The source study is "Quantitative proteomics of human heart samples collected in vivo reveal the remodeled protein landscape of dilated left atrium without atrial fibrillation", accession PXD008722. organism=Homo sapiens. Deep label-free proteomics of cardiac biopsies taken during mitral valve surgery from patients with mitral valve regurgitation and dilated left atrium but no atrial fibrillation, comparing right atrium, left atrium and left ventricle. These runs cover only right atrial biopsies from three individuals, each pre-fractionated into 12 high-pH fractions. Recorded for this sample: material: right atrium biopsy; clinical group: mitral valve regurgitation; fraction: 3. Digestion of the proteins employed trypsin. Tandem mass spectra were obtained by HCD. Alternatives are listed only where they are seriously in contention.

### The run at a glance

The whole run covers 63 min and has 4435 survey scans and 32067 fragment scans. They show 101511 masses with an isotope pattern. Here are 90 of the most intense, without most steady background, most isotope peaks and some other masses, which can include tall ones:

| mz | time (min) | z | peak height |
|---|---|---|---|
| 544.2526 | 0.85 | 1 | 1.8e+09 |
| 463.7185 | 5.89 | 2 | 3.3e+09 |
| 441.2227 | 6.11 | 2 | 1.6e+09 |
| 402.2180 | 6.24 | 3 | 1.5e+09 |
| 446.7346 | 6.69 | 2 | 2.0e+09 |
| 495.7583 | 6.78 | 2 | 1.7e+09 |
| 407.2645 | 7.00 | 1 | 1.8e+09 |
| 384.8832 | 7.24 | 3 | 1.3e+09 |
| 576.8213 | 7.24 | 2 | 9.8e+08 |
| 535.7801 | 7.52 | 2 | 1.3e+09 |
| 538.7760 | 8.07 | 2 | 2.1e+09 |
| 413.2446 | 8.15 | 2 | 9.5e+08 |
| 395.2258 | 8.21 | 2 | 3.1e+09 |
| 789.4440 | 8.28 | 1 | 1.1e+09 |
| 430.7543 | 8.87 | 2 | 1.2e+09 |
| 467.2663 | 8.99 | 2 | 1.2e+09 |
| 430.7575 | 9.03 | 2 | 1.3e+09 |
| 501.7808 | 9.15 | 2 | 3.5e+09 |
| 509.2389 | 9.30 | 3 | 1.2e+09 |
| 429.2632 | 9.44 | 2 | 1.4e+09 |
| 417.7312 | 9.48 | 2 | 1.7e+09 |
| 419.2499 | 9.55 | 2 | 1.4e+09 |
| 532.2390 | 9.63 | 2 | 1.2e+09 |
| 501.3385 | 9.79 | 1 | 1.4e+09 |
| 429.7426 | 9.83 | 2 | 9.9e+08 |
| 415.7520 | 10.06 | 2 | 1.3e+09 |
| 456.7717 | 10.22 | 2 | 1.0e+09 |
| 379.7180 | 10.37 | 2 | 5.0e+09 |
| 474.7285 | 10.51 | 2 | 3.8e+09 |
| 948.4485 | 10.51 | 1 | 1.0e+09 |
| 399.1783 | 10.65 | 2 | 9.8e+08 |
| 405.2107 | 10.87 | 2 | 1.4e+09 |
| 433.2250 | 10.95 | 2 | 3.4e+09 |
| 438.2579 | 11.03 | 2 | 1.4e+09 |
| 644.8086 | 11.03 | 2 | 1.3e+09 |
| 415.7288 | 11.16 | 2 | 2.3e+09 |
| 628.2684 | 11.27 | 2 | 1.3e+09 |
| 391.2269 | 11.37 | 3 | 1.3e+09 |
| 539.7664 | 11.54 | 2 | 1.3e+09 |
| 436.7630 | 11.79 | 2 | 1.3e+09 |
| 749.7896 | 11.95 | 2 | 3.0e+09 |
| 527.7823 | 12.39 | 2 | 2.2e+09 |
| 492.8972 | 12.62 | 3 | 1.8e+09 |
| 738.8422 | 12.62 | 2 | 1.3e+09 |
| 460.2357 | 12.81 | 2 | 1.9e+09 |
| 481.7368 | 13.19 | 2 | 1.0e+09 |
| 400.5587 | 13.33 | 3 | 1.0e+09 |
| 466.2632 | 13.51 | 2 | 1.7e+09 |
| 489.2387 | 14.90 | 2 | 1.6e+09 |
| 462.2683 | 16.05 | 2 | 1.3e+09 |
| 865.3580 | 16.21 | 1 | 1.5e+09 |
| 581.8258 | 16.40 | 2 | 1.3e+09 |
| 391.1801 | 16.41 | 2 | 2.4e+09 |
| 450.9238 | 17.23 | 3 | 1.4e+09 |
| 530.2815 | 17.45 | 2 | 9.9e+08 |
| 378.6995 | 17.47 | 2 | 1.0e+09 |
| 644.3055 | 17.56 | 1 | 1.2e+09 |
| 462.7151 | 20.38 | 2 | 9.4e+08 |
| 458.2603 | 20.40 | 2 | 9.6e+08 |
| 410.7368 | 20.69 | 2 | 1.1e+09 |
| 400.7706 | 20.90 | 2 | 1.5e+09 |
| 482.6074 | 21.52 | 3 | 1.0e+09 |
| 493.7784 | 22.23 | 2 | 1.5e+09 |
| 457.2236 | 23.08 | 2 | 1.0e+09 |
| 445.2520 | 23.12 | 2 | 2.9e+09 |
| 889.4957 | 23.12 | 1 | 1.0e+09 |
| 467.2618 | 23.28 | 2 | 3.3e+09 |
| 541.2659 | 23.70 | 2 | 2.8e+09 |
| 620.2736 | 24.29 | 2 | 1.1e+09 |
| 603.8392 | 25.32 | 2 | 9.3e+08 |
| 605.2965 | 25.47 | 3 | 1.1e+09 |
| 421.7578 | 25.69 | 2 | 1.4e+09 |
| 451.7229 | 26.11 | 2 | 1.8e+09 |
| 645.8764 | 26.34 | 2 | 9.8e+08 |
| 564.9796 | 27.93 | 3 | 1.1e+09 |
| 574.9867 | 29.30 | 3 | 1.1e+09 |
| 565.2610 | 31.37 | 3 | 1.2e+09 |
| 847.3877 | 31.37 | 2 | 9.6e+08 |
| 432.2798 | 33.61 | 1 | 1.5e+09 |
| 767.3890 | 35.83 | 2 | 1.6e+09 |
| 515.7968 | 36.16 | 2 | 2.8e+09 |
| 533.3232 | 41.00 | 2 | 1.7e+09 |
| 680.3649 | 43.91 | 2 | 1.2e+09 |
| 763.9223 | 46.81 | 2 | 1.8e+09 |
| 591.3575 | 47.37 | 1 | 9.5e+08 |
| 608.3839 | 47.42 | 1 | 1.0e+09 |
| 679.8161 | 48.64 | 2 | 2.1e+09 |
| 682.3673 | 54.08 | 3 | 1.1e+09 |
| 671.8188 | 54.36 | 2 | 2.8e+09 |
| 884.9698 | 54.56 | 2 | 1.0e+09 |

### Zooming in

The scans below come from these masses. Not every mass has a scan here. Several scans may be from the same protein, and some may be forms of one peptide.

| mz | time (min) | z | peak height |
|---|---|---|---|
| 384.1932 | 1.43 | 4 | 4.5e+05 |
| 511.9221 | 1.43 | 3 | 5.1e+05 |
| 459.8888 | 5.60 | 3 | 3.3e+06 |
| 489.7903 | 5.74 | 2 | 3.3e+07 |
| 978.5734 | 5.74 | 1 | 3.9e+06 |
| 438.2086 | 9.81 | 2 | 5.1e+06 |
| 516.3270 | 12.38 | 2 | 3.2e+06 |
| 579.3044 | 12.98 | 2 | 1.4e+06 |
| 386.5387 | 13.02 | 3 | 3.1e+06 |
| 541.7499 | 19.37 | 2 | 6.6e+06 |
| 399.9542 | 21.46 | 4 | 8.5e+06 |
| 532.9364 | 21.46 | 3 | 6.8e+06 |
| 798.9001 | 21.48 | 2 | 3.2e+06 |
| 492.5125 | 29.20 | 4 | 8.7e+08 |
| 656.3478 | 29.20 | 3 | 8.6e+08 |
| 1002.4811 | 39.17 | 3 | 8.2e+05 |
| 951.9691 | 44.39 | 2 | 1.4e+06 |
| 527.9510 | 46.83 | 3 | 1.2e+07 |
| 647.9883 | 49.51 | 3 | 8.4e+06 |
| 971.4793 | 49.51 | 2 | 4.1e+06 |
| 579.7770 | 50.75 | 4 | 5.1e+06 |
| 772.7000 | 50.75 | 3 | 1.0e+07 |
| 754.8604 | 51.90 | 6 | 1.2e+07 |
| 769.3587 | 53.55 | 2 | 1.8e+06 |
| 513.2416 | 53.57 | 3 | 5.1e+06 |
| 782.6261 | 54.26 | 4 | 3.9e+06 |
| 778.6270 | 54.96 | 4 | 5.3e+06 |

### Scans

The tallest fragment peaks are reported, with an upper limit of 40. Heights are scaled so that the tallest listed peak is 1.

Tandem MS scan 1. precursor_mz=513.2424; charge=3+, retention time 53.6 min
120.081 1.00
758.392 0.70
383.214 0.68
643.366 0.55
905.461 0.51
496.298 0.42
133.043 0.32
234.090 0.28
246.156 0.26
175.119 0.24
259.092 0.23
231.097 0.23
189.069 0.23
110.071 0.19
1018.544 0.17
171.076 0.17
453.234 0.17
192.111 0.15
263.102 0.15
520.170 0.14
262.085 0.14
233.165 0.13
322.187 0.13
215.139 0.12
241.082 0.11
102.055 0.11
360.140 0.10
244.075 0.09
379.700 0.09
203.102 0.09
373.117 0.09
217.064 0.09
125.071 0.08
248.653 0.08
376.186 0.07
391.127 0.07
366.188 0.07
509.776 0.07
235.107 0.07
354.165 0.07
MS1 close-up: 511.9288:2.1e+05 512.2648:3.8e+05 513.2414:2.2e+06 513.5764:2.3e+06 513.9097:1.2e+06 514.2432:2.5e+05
Best match: C(cam)TEELFDFLHAR
Assignment confidence: 0.99
Fragment assignments: 102.055 [imm E], 110.071 [imm H], 120.081 [imm F], 133.043 [a1], 175.119 [y1], 192.111 [y3 2+], 203.102 [int. TE-CO], 231.097 [int. TE], 234.090 [a2], 235.107 [int. FD-CO], 241.082 [int. EE-H2O], 244.075 [b2-H2O], 246.156 [y2], 248.653 [y4 2+], 259.092 [int. EE], 262.085 [b2], 263.102 [int. FD], 322.187 [y5 2+], 360.140 [int. TEE], 366.188 [y3-NH3], 373.117 [b3-H2O], 376.186 [int. LFD], 379.700 [y6 2+], 383.214 [y3], 391.127 [b3], 453.234 [y7 2+], 496.298 [y4], 509.776 [y8 2+], 520.170 [b4], 643.366 [y5], 758.392 [y6], 905.461 [y7], 1018.544 [y8]

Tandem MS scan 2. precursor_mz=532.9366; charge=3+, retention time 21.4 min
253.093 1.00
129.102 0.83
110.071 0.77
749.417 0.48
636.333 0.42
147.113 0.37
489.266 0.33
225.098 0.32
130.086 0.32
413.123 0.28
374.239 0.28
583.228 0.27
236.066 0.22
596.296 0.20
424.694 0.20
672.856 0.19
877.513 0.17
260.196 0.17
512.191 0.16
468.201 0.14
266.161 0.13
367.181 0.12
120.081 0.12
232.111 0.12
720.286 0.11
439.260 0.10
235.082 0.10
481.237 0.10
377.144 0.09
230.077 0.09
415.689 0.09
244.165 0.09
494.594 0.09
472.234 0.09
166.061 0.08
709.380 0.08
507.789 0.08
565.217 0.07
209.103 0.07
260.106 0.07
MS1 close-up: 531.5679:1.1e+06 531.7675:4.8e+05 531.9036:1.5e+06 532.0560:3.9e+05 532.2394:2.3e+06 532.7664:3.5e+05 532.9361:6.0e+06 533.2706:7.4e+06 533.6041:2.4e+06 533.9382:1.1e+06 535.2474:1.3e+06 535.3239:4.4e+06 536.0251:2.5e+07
Best match: DHC(cam)VAHKLFN(deam)NLK
Assignment confidence: 0.90
Lower-ranked matches: DHC(cam)VAHKLFNN(deam)LK (prob. 0.10)
The doubt is over which residue is modified.
Fragment assignments (best match): 110.071 [imm H], 120.081 [imm F], 129.102 [y1-H2O], 130.086 [y1-NH3], 147.113 [y1], 209.103 [int. AH], 225.098 [a2], 230.077 [int. N(deam)N], 232.111 [int. C(cam)V-CO], 235.082 [b2-H2O], 253.093 [b2], 260.106 [int. C(cam)V], 260.196 [y2], 266.161 [int. HK], 374.239 [y3], 377.144 [int. FN(deam)N], 413.123 [b3], 415.689 [b7-H2O 2+], 424.694 [b7 2+], 439.260 [y7 2+], 468.201 [int. HC(cam)VA], 472.234 [y4-NH3], 481.237 [b8 2+], 489.266 [y4], 494.594 [y12 3+], 507.789 [y8 2+], 512.191 [b4], 565.217 [b5-H2O], 583.228 [b5], 636.333 [y5], 672.856 [y11 2+], 720.286 [b6], 749.417 [y6], 877.513 [y7]

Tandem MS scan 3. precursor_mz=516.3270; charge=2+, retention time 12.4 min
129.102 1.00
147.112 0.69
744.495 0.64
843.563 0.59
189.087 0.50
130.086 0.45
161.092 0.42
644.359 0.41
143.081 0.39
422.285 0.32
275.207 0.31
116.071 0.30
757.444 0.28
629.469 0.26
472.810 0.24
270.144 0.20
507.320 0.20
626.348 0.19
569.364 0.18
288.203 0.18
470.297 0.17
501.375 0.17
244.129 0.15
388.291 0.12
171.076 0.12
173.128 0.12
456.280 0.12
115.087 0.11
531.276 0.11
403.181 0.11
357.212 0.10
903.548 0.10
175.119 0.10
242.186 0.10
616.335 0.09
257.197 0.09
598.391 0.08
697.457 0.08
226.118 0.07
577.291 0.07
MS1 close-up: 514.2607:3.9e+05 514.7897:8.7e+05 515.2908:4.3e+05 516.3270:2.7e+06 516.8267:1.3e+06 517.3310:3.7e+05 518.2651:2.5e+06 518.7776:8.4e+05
Best match: STVDKLIKK
Assignment confidence: 0.99
Fragment assignments: 129.102 [y1-H2O], 130.086 [y1-NH3], 147.112 [y1], 161.092 [a2], 171.076 [b2-H2O], 189.087 [b2], 242.186 [int. KL], 244.129 [int. DK], 257.197 [y2-H2O], 270.144 [b3-H2O], 275.207 [y2], 357.212 [int. DKL], 388.291 [y3], 403.181 [b4], 422.285 [y7 2+], 456.280 [int. VDKL], 470.297 [int. DKLI], 472.810 [y8 2+], 501.375 [y4], 507.320 [precursor-H2O 2+], 531.276 [b5], 626.348 [b6-H2O], 629.469 [y5], 644.359 [b6], 744.495 [y6], 757.444 [b7], 843.563 [y7]

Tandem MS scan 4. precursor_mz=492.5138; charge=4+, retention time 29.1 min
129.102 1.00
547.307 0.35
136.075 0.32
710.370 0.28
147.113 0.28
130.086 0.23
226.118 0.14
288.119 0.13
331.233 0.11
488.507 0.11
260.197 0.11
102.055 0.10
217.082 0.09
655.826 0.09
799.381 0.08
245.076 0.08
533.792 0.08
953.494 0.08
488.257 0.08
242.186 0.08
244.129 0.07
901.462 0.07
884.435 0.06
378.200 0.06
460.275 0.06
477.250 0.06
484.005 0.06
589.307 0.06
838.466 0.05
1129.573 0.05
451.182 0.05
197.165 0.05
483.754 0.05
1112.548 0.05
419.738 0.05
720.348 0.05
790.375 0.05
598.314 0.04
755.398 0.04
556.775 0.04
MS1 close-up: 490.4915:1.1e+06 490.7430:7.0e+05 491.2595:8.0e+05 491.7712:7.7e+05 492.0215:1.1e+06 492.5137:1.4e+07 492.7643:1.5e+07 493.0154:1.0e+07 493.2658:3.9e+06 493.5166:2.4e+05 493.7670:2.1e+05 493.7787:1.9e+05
Best match: KQ(deam)WLKESISDVGFGMLK
Assignment confidence: 0.45
Lower-ranked matches: TKEQKGPLSGAASWEHIK (prob. 0.15)
More than one sequence is compatible with the scan.
Fragment assignments (best match): 102.055 [imm E], 129.102 [y1-H2O], 130.086 [y1-NH3], 147.113 [y1], 242.186 [y2-H2O], 260.197 [y2], 477.250 [y9 2+], 488.257 [precursor-NH3 4+], 488.507 [precursor-NH3 4+ M+1], 533.792 [y10 2+], 884.435 [b7-NH3], 901.462 [b7], 953.494 [y9]

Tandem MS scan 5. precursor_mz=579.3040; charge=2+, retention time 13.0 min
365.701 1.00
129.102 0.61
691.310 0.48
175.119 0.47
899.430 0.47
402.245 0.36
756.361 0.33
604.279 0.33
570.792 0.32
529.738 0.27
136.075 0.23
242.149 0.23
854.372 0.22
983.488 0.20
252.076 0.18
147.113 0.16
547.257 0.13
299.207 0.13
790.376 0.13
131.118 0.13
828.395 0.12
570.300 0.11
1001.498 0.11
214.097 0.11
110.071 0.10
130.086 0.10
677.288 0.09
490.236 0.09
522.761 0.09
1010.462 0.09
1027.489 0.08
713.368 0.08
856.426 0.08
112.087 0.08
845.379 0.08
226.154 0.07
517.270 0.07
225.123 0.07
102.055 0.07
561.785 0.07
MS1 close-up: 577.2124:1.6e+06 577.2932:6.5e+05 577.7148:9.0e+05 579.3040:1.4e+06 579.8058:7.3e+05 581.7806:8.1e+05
Best match: IQADGRDLNR
Assignment confidence: 0.99
Fragment assignments: 112.087 [imm R-NH3], 175.119 [y1], 225.123 [b2-NH3], 242.149 [b2], 365.701 [y6 2+], 402.245 [y3], 517.270 [y4], 522.761 [y9 2+], 570.300 [precursor-H2O 2+], 570.792 [precursor-NH3 2+], 713.368 [y6-NH3], 756.361 [b7], 828.395 [y7-NH3], 899.430 [y8-NH3], 983.488 [b9], 1027.489 [y9-NH3]

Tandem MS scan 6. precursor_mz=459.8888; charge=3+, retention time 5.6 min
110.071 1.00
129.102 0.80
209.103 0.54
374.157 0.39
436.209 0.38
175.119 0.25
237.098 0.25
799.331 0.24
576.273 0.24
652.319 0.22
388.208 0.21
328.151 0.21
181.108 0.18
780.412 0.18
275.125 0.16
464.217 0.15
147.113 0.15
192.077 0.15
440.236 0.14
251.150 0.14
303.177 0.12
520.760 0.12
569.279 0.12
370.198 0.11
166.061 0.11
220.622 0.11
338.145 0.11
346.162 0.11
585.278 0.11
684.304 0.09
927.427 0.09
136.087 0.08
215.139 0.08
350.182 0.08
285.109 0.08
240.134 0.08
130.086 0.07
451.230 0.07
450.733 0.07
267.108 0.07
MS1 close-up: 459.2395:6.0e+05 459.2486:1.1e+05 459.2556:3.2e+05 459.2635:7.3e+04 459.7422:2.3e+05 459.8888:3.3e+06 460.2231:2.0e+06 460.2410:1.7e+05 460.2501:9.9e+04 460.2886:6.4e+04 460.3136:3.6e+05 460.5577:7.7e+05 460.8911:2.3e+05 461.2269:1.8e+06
Best match: AHELKDDEHQR
Assignment confidence: 0.99
Fragment assignments: 110.071 [imm H], 175.119 [y1], 181.108 [a2], 209.103 [b2], 220.622 [y3 2+], 267.108 [int. HE], 303.177 [y2], 338.145 [b3], 436.209 [y10 3+], 440.236 [y3], 451.230 [b4], 464.217 [y7 2+], 520.760 [y8 2+], 569.279 [y4], 576.273 [y9-H2O 2+], 585.278 [y9 2+], 684.304 [y5], 799.331 [y6], 927.427 [y7]

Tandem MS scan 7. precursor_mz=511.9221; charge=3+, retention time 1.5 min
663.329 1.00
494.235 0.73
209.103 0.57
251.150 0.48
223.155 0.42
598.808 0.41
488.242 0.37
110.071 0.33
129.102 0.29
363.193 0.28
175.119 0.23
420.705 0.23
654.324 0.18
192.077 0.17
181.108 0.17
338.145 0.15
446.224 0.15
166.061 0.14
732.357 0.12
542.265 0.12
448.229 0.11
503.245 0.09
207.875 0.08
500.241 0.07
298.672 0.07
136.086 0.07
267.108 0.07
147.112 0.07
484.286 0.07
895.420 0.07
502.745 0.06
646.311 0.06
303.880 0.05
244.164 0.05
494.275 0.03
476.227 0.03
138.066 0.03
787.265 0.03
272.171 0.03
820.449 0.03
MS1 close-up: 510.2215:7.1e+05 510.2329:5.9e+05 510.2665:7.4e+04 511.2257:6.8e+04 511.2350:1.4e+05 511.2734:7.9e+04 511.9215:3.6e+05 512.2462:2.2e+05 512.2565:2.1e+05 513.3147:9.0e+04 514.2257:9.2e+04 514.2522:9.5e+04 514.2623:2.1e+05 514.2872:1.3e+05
Compared with scan 6, this peptide measures about 156.10 Da heavier. Shared peaks include scan 6's b2, b3 and y1. Moved by the same mass, divided by the ion's charge: that scan's y3 2+ to 298.672 (y4 2+ here), y7 2+ to 542.265 (y8 2+ here), y8 2+ to 598.808 (y9 2+ here), y9 2+ to 663.329 (y10 2+ here), y10 3+ to 488.242 (y11 3+ here).
Best match: AHELKDDEHQRR
Assignment confidence: 0.99
Fragment assignments: 110.071 [imm H], 175.119 [y1], 181.108 [a2], 209.103 [b2], 267.108 [int. HE], 298.672 [y4 2+], 338.145 [b3], 363.193 [y5 2+], 420.705 [y6 2+], 488.242 [y11 3+], 542.265 [y8 2+], 598.808 [y9 2+], 654.324 [y10-H2O 2+], 663.329 [y10 2+]

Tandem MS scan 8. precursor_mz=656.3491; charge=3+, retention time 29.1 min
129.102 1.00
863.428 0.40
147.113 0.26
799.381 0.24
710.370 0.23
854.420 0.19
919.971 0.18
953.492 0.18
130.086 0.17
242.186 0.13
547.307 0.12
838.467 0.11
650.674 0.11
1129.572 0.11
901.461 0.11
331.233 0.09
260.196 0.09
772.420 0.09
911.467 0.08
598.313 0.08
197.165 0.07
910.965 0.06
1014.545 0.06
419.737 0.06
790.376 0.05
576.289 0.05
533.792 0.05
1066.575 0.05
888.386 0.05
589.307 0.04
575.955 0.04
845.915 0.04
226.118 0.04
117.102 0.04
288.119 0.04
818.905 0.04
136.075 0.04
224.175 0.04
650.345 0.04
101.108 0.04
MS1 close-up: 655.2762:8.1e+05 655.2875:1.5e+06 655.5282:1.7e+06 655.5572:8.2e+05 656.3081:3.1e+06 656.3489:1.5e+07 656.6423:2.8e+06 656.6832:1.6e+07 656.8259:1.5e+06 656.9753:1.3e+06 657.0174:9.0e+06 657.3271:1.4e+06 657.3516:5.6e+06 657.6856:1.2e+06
Best match: KQ(deam)WLKESISDVGFGMLK
Assignment confidence: 0.55
Lower-ranked matches: KIETLKETTNSM(ox)VESIK (prob. 0.20)
More than one sequence is compatible with the scan.
Fragment assignments (best match): 101.108 [a1], 129.102 [y1-H2O], 130.086 [y1-NH3], 147.113 [y1], 242.186 [y2-H2O], 260.196 [y2], 533.792 [y10 2+], 650.345 [precursor-H2O 3+], 650.674 [precursor-NH3 3+], 845.915 [b15-NH3 2+], 854.420 [b15 2+], 901.461 [b7], 910.965 [b16 2+], 911.467 [y16-NH3 2+], 919.971 [y16 2+], 953.492 [y9], 1014.545 [b8], 1066.575 [y10]

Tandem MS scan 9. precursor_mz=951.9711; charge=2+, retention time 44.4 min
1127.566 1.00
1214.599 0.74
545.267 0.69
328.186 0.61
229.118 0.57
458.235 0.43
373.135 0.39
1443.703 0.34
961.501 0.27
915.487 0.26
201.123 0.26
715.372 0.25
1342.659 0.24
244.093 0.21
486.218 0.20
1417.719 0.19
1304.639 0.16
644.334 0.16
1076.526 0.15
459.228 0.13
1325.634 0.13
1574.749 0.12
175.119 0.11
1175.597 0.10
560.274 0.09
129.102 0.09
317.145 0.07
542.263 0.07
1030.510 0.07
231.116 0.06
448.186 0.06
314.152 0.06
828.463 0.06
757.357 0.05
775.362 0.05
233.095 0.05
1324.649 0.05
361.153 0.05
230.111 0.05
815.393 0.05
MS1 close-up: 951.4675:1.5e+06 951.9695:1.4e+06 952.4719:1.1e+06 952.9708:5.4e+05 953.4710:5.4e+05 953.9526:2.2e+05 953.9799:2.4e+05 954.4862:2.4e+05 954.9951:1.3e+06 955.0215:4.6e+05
Best match: DQEIIEVDPDTKEMLK
Assignment confidence: 0.90
Fragment assignments: 129.102 [y1-H2O], 244.093 [b2], 373.135 [b3], 486.218 [b4], 961.501 [y8], 1076.526 [y9], 1175.597 [y10], 1304.639 [y11], 1417.719 [y12]

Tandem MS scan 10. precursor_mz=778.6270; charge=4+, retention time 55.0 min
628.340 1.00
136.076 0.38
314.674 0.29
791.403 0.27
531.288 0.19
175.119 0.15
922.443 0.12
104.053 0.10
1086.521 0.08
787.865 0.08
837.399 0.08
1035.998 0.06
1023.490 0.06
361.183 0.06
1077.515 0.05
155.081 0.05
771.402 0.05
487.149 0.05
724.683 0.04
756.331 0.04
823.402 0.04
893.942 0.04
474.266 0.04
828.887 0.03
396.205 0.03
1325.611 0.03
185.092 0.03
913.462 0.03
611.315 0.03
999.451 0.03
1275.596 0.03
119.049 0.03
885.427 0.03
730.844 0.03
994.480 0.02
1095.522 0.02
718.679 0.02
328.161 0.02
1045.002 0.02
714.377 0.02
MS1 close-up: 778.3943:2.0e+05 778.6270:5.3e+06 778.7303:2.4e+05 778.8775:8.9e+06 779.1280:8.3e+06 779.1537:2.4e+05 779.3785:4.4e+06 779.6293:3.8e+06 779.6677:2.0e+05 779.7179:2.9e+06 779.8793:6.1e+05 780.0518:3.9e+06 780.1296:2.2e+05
Best match: C(pyrocam)DIDIRKDLYANNVLSGGTTMYPGIADR
Assignment confidence: 0.70
Fragment assignments: 104.053 [imm M], 136.076 [imm Y], 155.081 [int. PG], 175.119 [y1], 314.674 [y6 2+], 328.161 [int. NNV], 361.183 [y3], 396.205 [y7 2+], 474.266 [y4], 487.149 [b4], 531.288 [y5], 611.315 [y6-NH3], 628.340 [y6], 730.844 [b12 2+], 756.331 [b6], 787.865 [b13 2+], 791.403 [y7], 828.887 [b14-NH3 2+], 837.399 [b14 2+], 885.427 [b15-NH3 2+], 893.942 [b15 2+], 922.443 [y8], 994.480 [b18 2+], 999.451 [b8], 1023.490 [y9], 1035.998 [b19-H2O 2+], 1045.002 [b19 2+], 1086.521 [b20-H2O 2+], 1095.522 [b20 2+], 1275.596 [b10], 1325.611 [y13]

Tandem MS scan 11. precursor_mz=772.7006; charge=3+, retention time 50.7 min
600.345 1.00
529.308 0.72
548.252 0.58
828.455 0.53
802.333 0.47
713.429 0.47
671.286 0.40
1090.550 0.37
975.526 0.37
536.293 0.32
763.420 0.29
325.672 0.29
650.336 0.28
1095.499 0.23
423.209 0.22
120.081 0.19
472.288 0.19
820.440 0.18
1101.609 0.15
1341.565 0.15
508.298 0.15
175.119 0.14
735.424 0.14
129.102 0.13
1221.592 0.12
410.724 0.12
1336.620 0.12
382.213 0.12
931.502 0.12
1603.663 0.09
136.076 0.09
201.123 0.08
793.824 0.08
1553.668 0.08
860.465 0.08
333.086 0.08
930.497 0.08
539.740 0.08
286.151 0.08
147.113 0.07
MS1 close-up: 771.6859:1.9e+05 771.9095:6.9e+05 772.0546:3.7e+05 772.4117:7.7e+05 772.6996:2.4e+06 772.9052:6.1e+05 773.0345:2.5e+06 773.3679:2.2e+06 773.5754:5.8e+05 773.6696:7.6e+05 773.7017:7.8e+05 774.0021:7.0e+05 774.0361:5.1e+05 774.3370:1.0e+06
Best match: REHINLGC(cam)DMDFDIAGPSIR
Assignment confidence: 0.99
Fragment assignments: 120.081 [imm F], 175.119 [y1], 201.123 [int. SI], 286.151 [b2], 325.672 [b5 2+], 333.086 [int. GC(cam)D], 382.213 [b6 2+], 410.724 [b7 2+], 423.209 [b3], 472.288 [y4], 508.298 [a4], 529.308 [y5], 536.293 [b4], 539.740 [b9-NH3 2+], 548.252 [b9 2+], 600.345 [y6], 650.336 [b5], 671.286 [b11 2+], 713.429 [y7], 735.424 [a6], 763.420 [b6], 793.824 [b13-NH3 2+], 802.333 [b13 2+], 820.440 [b7], 828.455 [y8], 975.526 [y9], 1090.550 [y10], 1095.499 [b9], 1221.592 [y11], 1336.620 [y12], 1341.565 [b11], 1553.668 [y14], 1603.663 [b13]

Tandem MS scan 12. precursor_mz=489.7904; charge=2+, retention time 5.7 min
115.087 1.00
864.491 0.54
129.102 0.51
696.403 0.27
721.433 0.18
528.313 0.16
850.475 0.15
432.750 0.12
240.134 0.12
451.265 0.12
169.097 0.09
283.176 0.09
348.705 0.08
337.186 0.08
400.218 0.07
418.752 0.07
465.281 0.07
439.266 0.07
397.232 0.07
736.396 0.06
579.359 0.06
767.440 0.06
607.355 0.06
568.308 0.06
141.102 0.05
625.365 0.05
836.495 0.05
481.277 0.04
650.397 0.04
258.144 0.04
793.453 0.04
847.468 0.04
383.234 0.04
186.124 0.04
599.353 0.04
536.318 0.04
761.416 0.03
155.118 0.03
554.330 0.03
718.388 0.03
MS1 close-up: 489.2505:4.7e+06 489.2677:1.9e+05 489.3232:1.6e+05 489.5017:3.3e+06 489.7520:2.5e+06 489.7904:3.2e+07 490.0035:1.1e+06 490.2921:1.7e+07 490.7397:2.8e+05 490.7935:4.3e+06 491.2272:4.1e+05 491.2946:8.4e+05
Best match: KAAEYLKR
Assignment confidence: 0.90
Fragment assignments: 400.218 [b4], 481.277 [precursor-NH3 2+], 579.359 [y4], 761.416 [y6-H2O], 850.475 [y7]

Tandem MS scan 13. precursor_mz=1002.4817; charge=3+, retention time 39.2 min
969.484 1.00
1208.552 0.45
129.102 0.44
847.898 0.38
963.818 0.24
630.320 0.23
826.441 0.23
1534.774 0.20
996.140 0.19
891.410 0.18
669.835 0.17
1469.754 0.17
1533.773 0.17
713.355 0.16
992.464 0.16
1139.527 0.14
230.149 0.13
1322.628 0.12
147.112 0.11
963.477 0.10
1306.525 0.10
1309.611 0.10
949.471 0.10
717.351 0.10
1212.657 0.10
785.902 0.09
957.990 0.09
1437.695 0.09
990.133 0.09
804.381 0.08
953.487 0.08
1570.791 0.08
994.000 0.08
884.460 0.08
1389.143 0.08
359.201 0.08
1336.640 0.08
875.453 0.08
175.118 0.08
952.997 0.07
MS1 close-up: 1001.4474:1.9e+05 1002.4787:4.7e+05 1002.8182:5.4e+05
Best match: TKSEN(deam)GLEFTSSGSANTETTKVTGSLETK
Assignment confidence: 0.45
Fragment assignments: 129.102 [y1-H2O], 147.112 [y1], 230.149 [b2], 713.355 [b7-H2O], 949.471 [y19 2+], 1336.640 [y26-NH3 2+]

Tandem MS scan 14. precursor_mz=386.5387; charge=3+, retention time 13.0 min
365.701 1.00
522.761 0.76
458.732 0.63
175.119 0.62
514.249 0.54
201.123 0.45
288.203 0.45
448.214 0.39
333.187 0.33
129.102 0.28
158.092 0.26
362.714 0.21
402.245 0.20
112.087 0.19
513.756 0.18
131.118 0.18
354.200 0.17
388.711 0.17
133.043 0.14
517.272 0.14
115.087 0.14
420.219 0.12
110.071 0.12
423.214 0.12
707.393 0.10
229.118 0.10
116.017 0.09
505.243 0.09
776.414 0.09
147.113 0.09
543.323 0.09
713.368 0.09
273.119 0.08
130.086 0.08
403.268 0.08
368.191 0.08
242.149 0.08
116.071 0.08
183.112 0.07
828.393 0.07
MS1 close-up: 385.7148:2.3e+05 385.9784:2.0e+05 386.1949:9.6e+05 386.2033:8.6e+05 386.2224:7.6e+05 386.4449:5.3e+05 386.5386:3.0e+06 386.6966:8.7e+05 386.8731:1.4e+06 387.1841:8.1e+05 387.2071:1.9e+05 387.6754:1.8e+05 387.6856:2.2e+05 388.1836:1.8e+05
Same neutral mass as scan 5, at another charge and at about the same time. Shared peaks include that scan's b2, y1, y3, y4, y6 2+ and y9 2+.
Best match: IQADGRDLNR
Assignment confidence: 0.99
Fragment assignments: 112.087 [imm R-NH3], 158.092 [y1-NH3], 175.119 [y1], 201.123 [int. DL-CO], 229.118 [int. DL], 242.149 [b2], 365.701 [y6 2+], 402.245 [y3], 423.214 [y7 2+], 458.732 [y8 2+], 513.756 [y9-H2O 2+], 514.249 [y9-NH3 2+], 517.272 [y4], 522.761 [y9 2+], 713.368 [y6-NH3], 828.393 [y7-NH3]

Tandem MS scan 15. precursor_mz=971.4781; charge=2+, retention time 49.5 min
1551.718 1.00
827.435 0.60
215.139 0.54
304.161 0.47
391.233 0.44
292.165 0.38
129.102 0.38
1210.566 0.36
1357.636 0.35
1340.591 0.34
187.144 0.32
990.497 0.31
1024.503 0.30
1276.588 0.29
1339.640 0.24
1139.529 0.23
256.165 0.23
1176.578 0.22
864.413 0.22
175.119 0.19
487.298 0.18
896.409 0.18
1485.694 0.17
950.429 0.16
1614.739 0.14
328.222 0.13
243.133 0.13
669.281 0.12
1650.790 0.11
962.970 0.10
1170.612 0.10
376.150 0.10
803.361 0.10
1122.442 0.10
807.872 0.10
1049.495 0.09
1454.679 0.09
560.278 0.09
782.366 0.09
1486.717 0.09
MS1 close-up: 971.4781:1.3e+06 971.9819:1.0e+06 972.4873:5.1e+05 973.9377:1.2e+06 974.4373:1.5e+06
Best match: TLLEQFADKNLSYDER
Assignment confidence: 0.99
Fragment assignments: 175.119 [y1], 187.144 [a2], 215.139 [b2], 243.133 [int. LE], 304.161 [y2], 328.222 [b3], 669.281 [y5], 782.366 [y6], 807.872 [y13 2+], 864.413 [y14 2+], 896.409 [y7], 962.970 [precursor-NH3 2+], 1024.503 [y8], 1139.529 [y9], 1210.566 [y10], 1357.636 [y11], 1485.694 [y12], 1614.739 [y13]

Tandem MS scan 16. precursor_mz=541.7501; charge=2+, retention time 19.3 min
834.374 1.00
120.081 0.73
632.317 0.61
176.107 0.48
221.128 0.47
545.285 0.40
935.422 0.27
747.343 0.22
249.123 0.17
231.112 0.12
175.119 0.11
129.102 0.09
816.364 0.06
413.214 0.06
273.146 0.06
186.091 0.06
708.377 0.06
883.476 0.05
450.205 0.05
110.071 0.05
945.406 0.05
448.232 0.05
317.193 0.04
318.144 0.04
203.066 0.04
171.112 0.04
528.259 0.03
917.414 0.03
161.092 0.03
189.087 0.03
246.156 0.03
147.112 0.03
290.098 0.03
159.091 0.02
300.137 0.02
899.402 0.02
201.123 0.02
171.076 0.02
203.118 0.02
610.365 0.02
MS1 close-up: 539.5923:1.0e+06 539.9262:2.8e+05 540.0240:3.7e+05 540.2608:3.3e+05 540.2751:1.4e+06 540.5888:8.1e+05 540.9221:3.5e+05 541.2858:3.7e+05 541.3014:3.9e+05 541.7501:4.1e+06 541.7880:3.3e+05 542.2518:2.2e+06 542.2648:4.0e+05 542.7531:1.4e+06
Best match: FTSDSPMAAR
Assignment confidence: 0.99
Fragment assignments: 120.081 [imm F], 161.092 [int. TS-CO], 171.076 [int. TS-H2O], 175.119 [y1], 189.087 [int. TS], 203.066 [int. SD], 221.128 [a2], 231.112 [b2-H2O], 246.156 [y2], 249.123 [b2], 273.146 [y5 2+], 290.098 [int. SDS], 300.137 [int. PMA], 317.193 [y3], 318.144 [b3-H2O], 448.232 [y4], 528.259 [y5-NH3], 545.285 [y5], 632.317 [y6], 747.343 [y7], 816.364 [y8-H2O], 834.374 [y8], 917.414 [y9-H2O], 935.422 [y9]

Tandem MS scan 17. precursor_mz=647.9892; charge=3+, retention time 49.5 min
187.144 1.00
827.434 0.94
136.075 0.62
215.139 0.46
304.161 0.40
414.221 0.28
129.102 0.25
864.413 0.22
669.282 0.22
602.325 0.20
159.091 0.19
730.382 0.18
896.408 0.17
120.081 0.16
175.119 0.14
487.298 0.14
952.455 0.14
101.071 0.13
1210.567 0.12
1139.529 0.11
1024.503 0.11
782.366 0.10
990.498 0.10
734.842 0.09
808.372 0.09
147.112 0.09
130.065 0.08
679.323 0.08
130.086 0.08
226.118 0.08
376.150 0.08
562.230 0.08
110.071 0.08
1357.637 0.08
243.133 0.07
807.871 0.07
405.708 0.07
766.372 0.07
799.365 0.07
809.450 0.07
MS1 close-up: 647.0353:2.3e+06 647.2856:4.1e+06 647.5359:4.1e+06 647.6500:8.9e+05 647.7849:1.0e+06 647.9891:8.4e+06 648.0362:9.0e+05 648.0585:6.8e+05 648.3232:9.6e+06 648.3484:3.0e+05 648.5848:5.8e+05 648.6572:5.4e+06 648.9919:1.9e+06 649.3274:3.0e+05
The same neutral mass as scan 15, at another charge and at about the same time. Recurring here: that scan's y6, y7, y8, y9, y10, y11, y13 2+ and y14 2+.
Best match: TLLEQFADKNLSYDER
Assignment confidence: 0.99
Fragment assignments: 101.071 [imm Q], 120.081 [imm F], 136.075 [imm Y], 175.119 [y1], 187.144 [a2], 215.139 [b2], 243.133 [int. LE], 304.161 [y2], 669.282 [y5], 679.323 [y11 2+], 734.842 [y12-NH3 2+], 782.366 [y6], 799.365 [y13-NH3 2+], 807.871 [y13 2+], 808.372 [y13 2+ M+1], 864.413 [y14 2+], 896.408 [y7], 1024.503 [y8], 1139.529 [y9], 1210.567 [y10], 1357.637 [y11]

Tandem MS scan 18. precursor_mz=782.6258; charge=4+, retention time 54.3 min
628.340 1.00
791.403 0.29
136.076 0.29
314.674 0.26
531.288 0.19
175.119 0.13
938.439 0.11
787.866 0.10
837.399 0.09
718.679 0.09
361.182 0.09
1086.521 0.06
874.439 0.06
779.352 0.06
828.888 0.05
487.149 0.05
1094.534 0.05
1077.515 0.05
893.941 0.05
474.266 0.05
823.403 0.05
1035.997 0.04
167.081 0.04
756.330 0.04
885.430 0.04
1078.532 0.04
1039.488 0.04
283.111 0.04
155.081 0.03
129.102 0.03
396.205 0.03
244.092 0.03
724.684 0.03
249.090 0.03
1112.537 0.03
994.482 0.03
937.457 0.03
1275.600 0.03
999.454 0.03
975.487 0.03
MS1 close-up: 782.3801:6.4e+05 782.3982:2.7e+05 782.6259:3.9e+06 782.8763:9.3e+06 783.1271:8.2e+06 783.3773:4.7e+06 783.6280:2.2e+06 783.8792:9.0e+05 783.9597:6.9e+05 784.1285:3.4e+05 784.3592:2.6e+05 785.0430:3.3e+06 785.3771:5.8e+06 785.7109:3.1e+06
Best match: C(pyrocam)DIDIRKDLYANNVLSGGTTM(ox)YPGIADR
Assignment confidence: 0.70
Fragment assignments: 136.076 [imm Y], 155.081 [int. PG], 175.119 [y1], 249.090 [int. TM(ox)], 314.674 [y6 2+], 361.182 [y3], 396.205 [y7 2+], 474.266 [y4], 487.149 [b4], 531.288 [y5], 628.340 [y6], 756.330 [b6], 779.352 [b13-NH3 2+], 787.866 [b13 2+], 791.403 [y7], 828.888 [b14-NH3 2+], 837.399 [b14 2+], 874.439 [y8-CH4SO], 885.430 [b15-NH3 2+], 893.941 [b15 2+], 937.457 [b16 2+], 938.439 [y8], 975.487 [y9-CH4SO], 994.482 [b18 2+], 999.454 [b8], 1035.997 [b19-H2O 2+], 1039.488 [y9], 1086.521 [b20-H2O 2+], 1094.534 [b9-H2O], 1112.537 [b9], 1275.600 [b10]

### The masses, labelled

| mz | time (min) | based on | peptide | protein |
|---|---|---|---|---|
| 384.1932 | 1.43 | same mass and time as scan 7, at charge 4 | AHELKDDEHQRR | AFG1L |
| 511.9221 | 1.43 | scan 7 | AHELKDDEHQRR | AFG1L |
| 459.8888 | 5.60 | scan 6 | AHELKDDEHQR | AFG1L |
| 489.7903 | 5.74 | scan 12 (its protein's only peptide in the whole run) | KAAEYLKR | SNX15 (rests on one peptide) |
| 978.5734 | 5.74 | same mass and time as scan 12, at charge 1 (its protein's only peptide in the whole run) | KAAEYLKR | SNX15 (rests on one peptide) |
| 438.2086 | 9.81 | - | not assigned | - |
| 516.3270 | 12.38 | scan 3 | STVDKLIKK | SLC8A1 |
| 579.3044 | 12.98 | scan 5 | IQADGRDLNR | USP28 |
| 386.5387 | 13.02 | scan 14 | IQADGRDLNR | USP28 |
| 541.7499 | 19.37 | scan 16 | FTSDSPMAAR | SMTN |
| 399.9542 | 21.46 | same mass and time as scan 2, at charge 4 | DHC(cam)VAHKLFN(deam)NLK (site uncertain) | UQCRH (or a close relative) |
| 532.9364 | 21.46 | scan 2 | DHC(cam)VAHKLFN(deam)NLK (site uncertain) | UQCRH (or a close relative) |
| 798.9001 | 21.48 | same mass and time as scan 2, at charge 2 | DHC(cam)VAHKLFN(deam)NLK (site uncertain) | UQCRH (or a close relative) |
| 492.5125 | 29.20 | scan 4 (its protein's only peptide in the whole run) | KQ(deam)WLKESISDVGFGMLK (only a guess) | AGPS, if the peptide is right (rests on one peptide) |
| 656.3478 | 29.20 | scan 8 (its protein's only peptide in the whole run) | KQ(deam)WLKESISDVGFGMLK (uncertain) | AGPS, if the peptide is right (rests on one peptide) |
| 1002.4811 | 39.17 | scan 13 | TKSEN(deam)GLEFTSSGSANTETTKVTGSLETK (only a guess) | VDAC1, if the peptide is right |
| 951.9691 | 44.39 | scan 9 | DQEIIEVDPDTKEMLK | RPS17 |
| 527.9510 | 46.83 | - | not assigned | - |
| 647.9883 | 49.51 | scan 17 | TLLEQFADKNLSYDER | USP28 |
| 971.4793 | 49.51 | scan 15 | TLLEQFADKNLSYDER | USP28 |
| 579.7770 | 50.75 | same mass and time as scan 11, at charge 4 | REHINLGC(cam)DMDFDIAGPSIR | VDAC1 |
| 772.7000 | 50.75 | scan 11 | REHINLGC(cam)DMDFDIAGPSIR | VDAC1 |
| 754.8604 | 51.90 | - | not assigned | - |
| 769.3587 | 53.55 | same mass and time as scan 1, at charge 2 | C(cam)TEELFDFLHAR | UQCRH |
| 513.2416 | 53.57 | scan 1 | C(cam)TEELFDFLHAR | UQCRH |
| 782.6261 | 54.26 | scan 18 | C(pyrocam)DIDIRKDLYANNVLSGGTTM(ox)YPGIADR (uncertain) | ACTC1 (or a close relative), if the peptide is right |
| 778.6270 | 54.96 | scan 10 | C(pyrocam)DIDIRKDLYANNVLSGGTTMYPGIADR (uncertain) | ACTC1 (or a close relative), if the peptide is right |

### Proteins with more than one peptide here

- Scans 1 and 2: 2 peptides of Cytochrome b-c1 complex subunit 6, mitochondrial (UQCRH, P07919). These scans cover residues 67-91 of its 91 residues. 1 of the peptides could also come from a close relative.
- Scans 5, 14, 15 and 17: 2 peptides of Ubiquitin carboxyl-terminal hydrolase 28 (USP28, Q96RU2). These scans cover residues 116-125 and 845-860 of its 1077 residues.
- Scans 6 and 7: 2 peptides of AFG1-like ATPase (AFG1L, Q8WV93). These scans cover residues 85-96 of its 481 residues.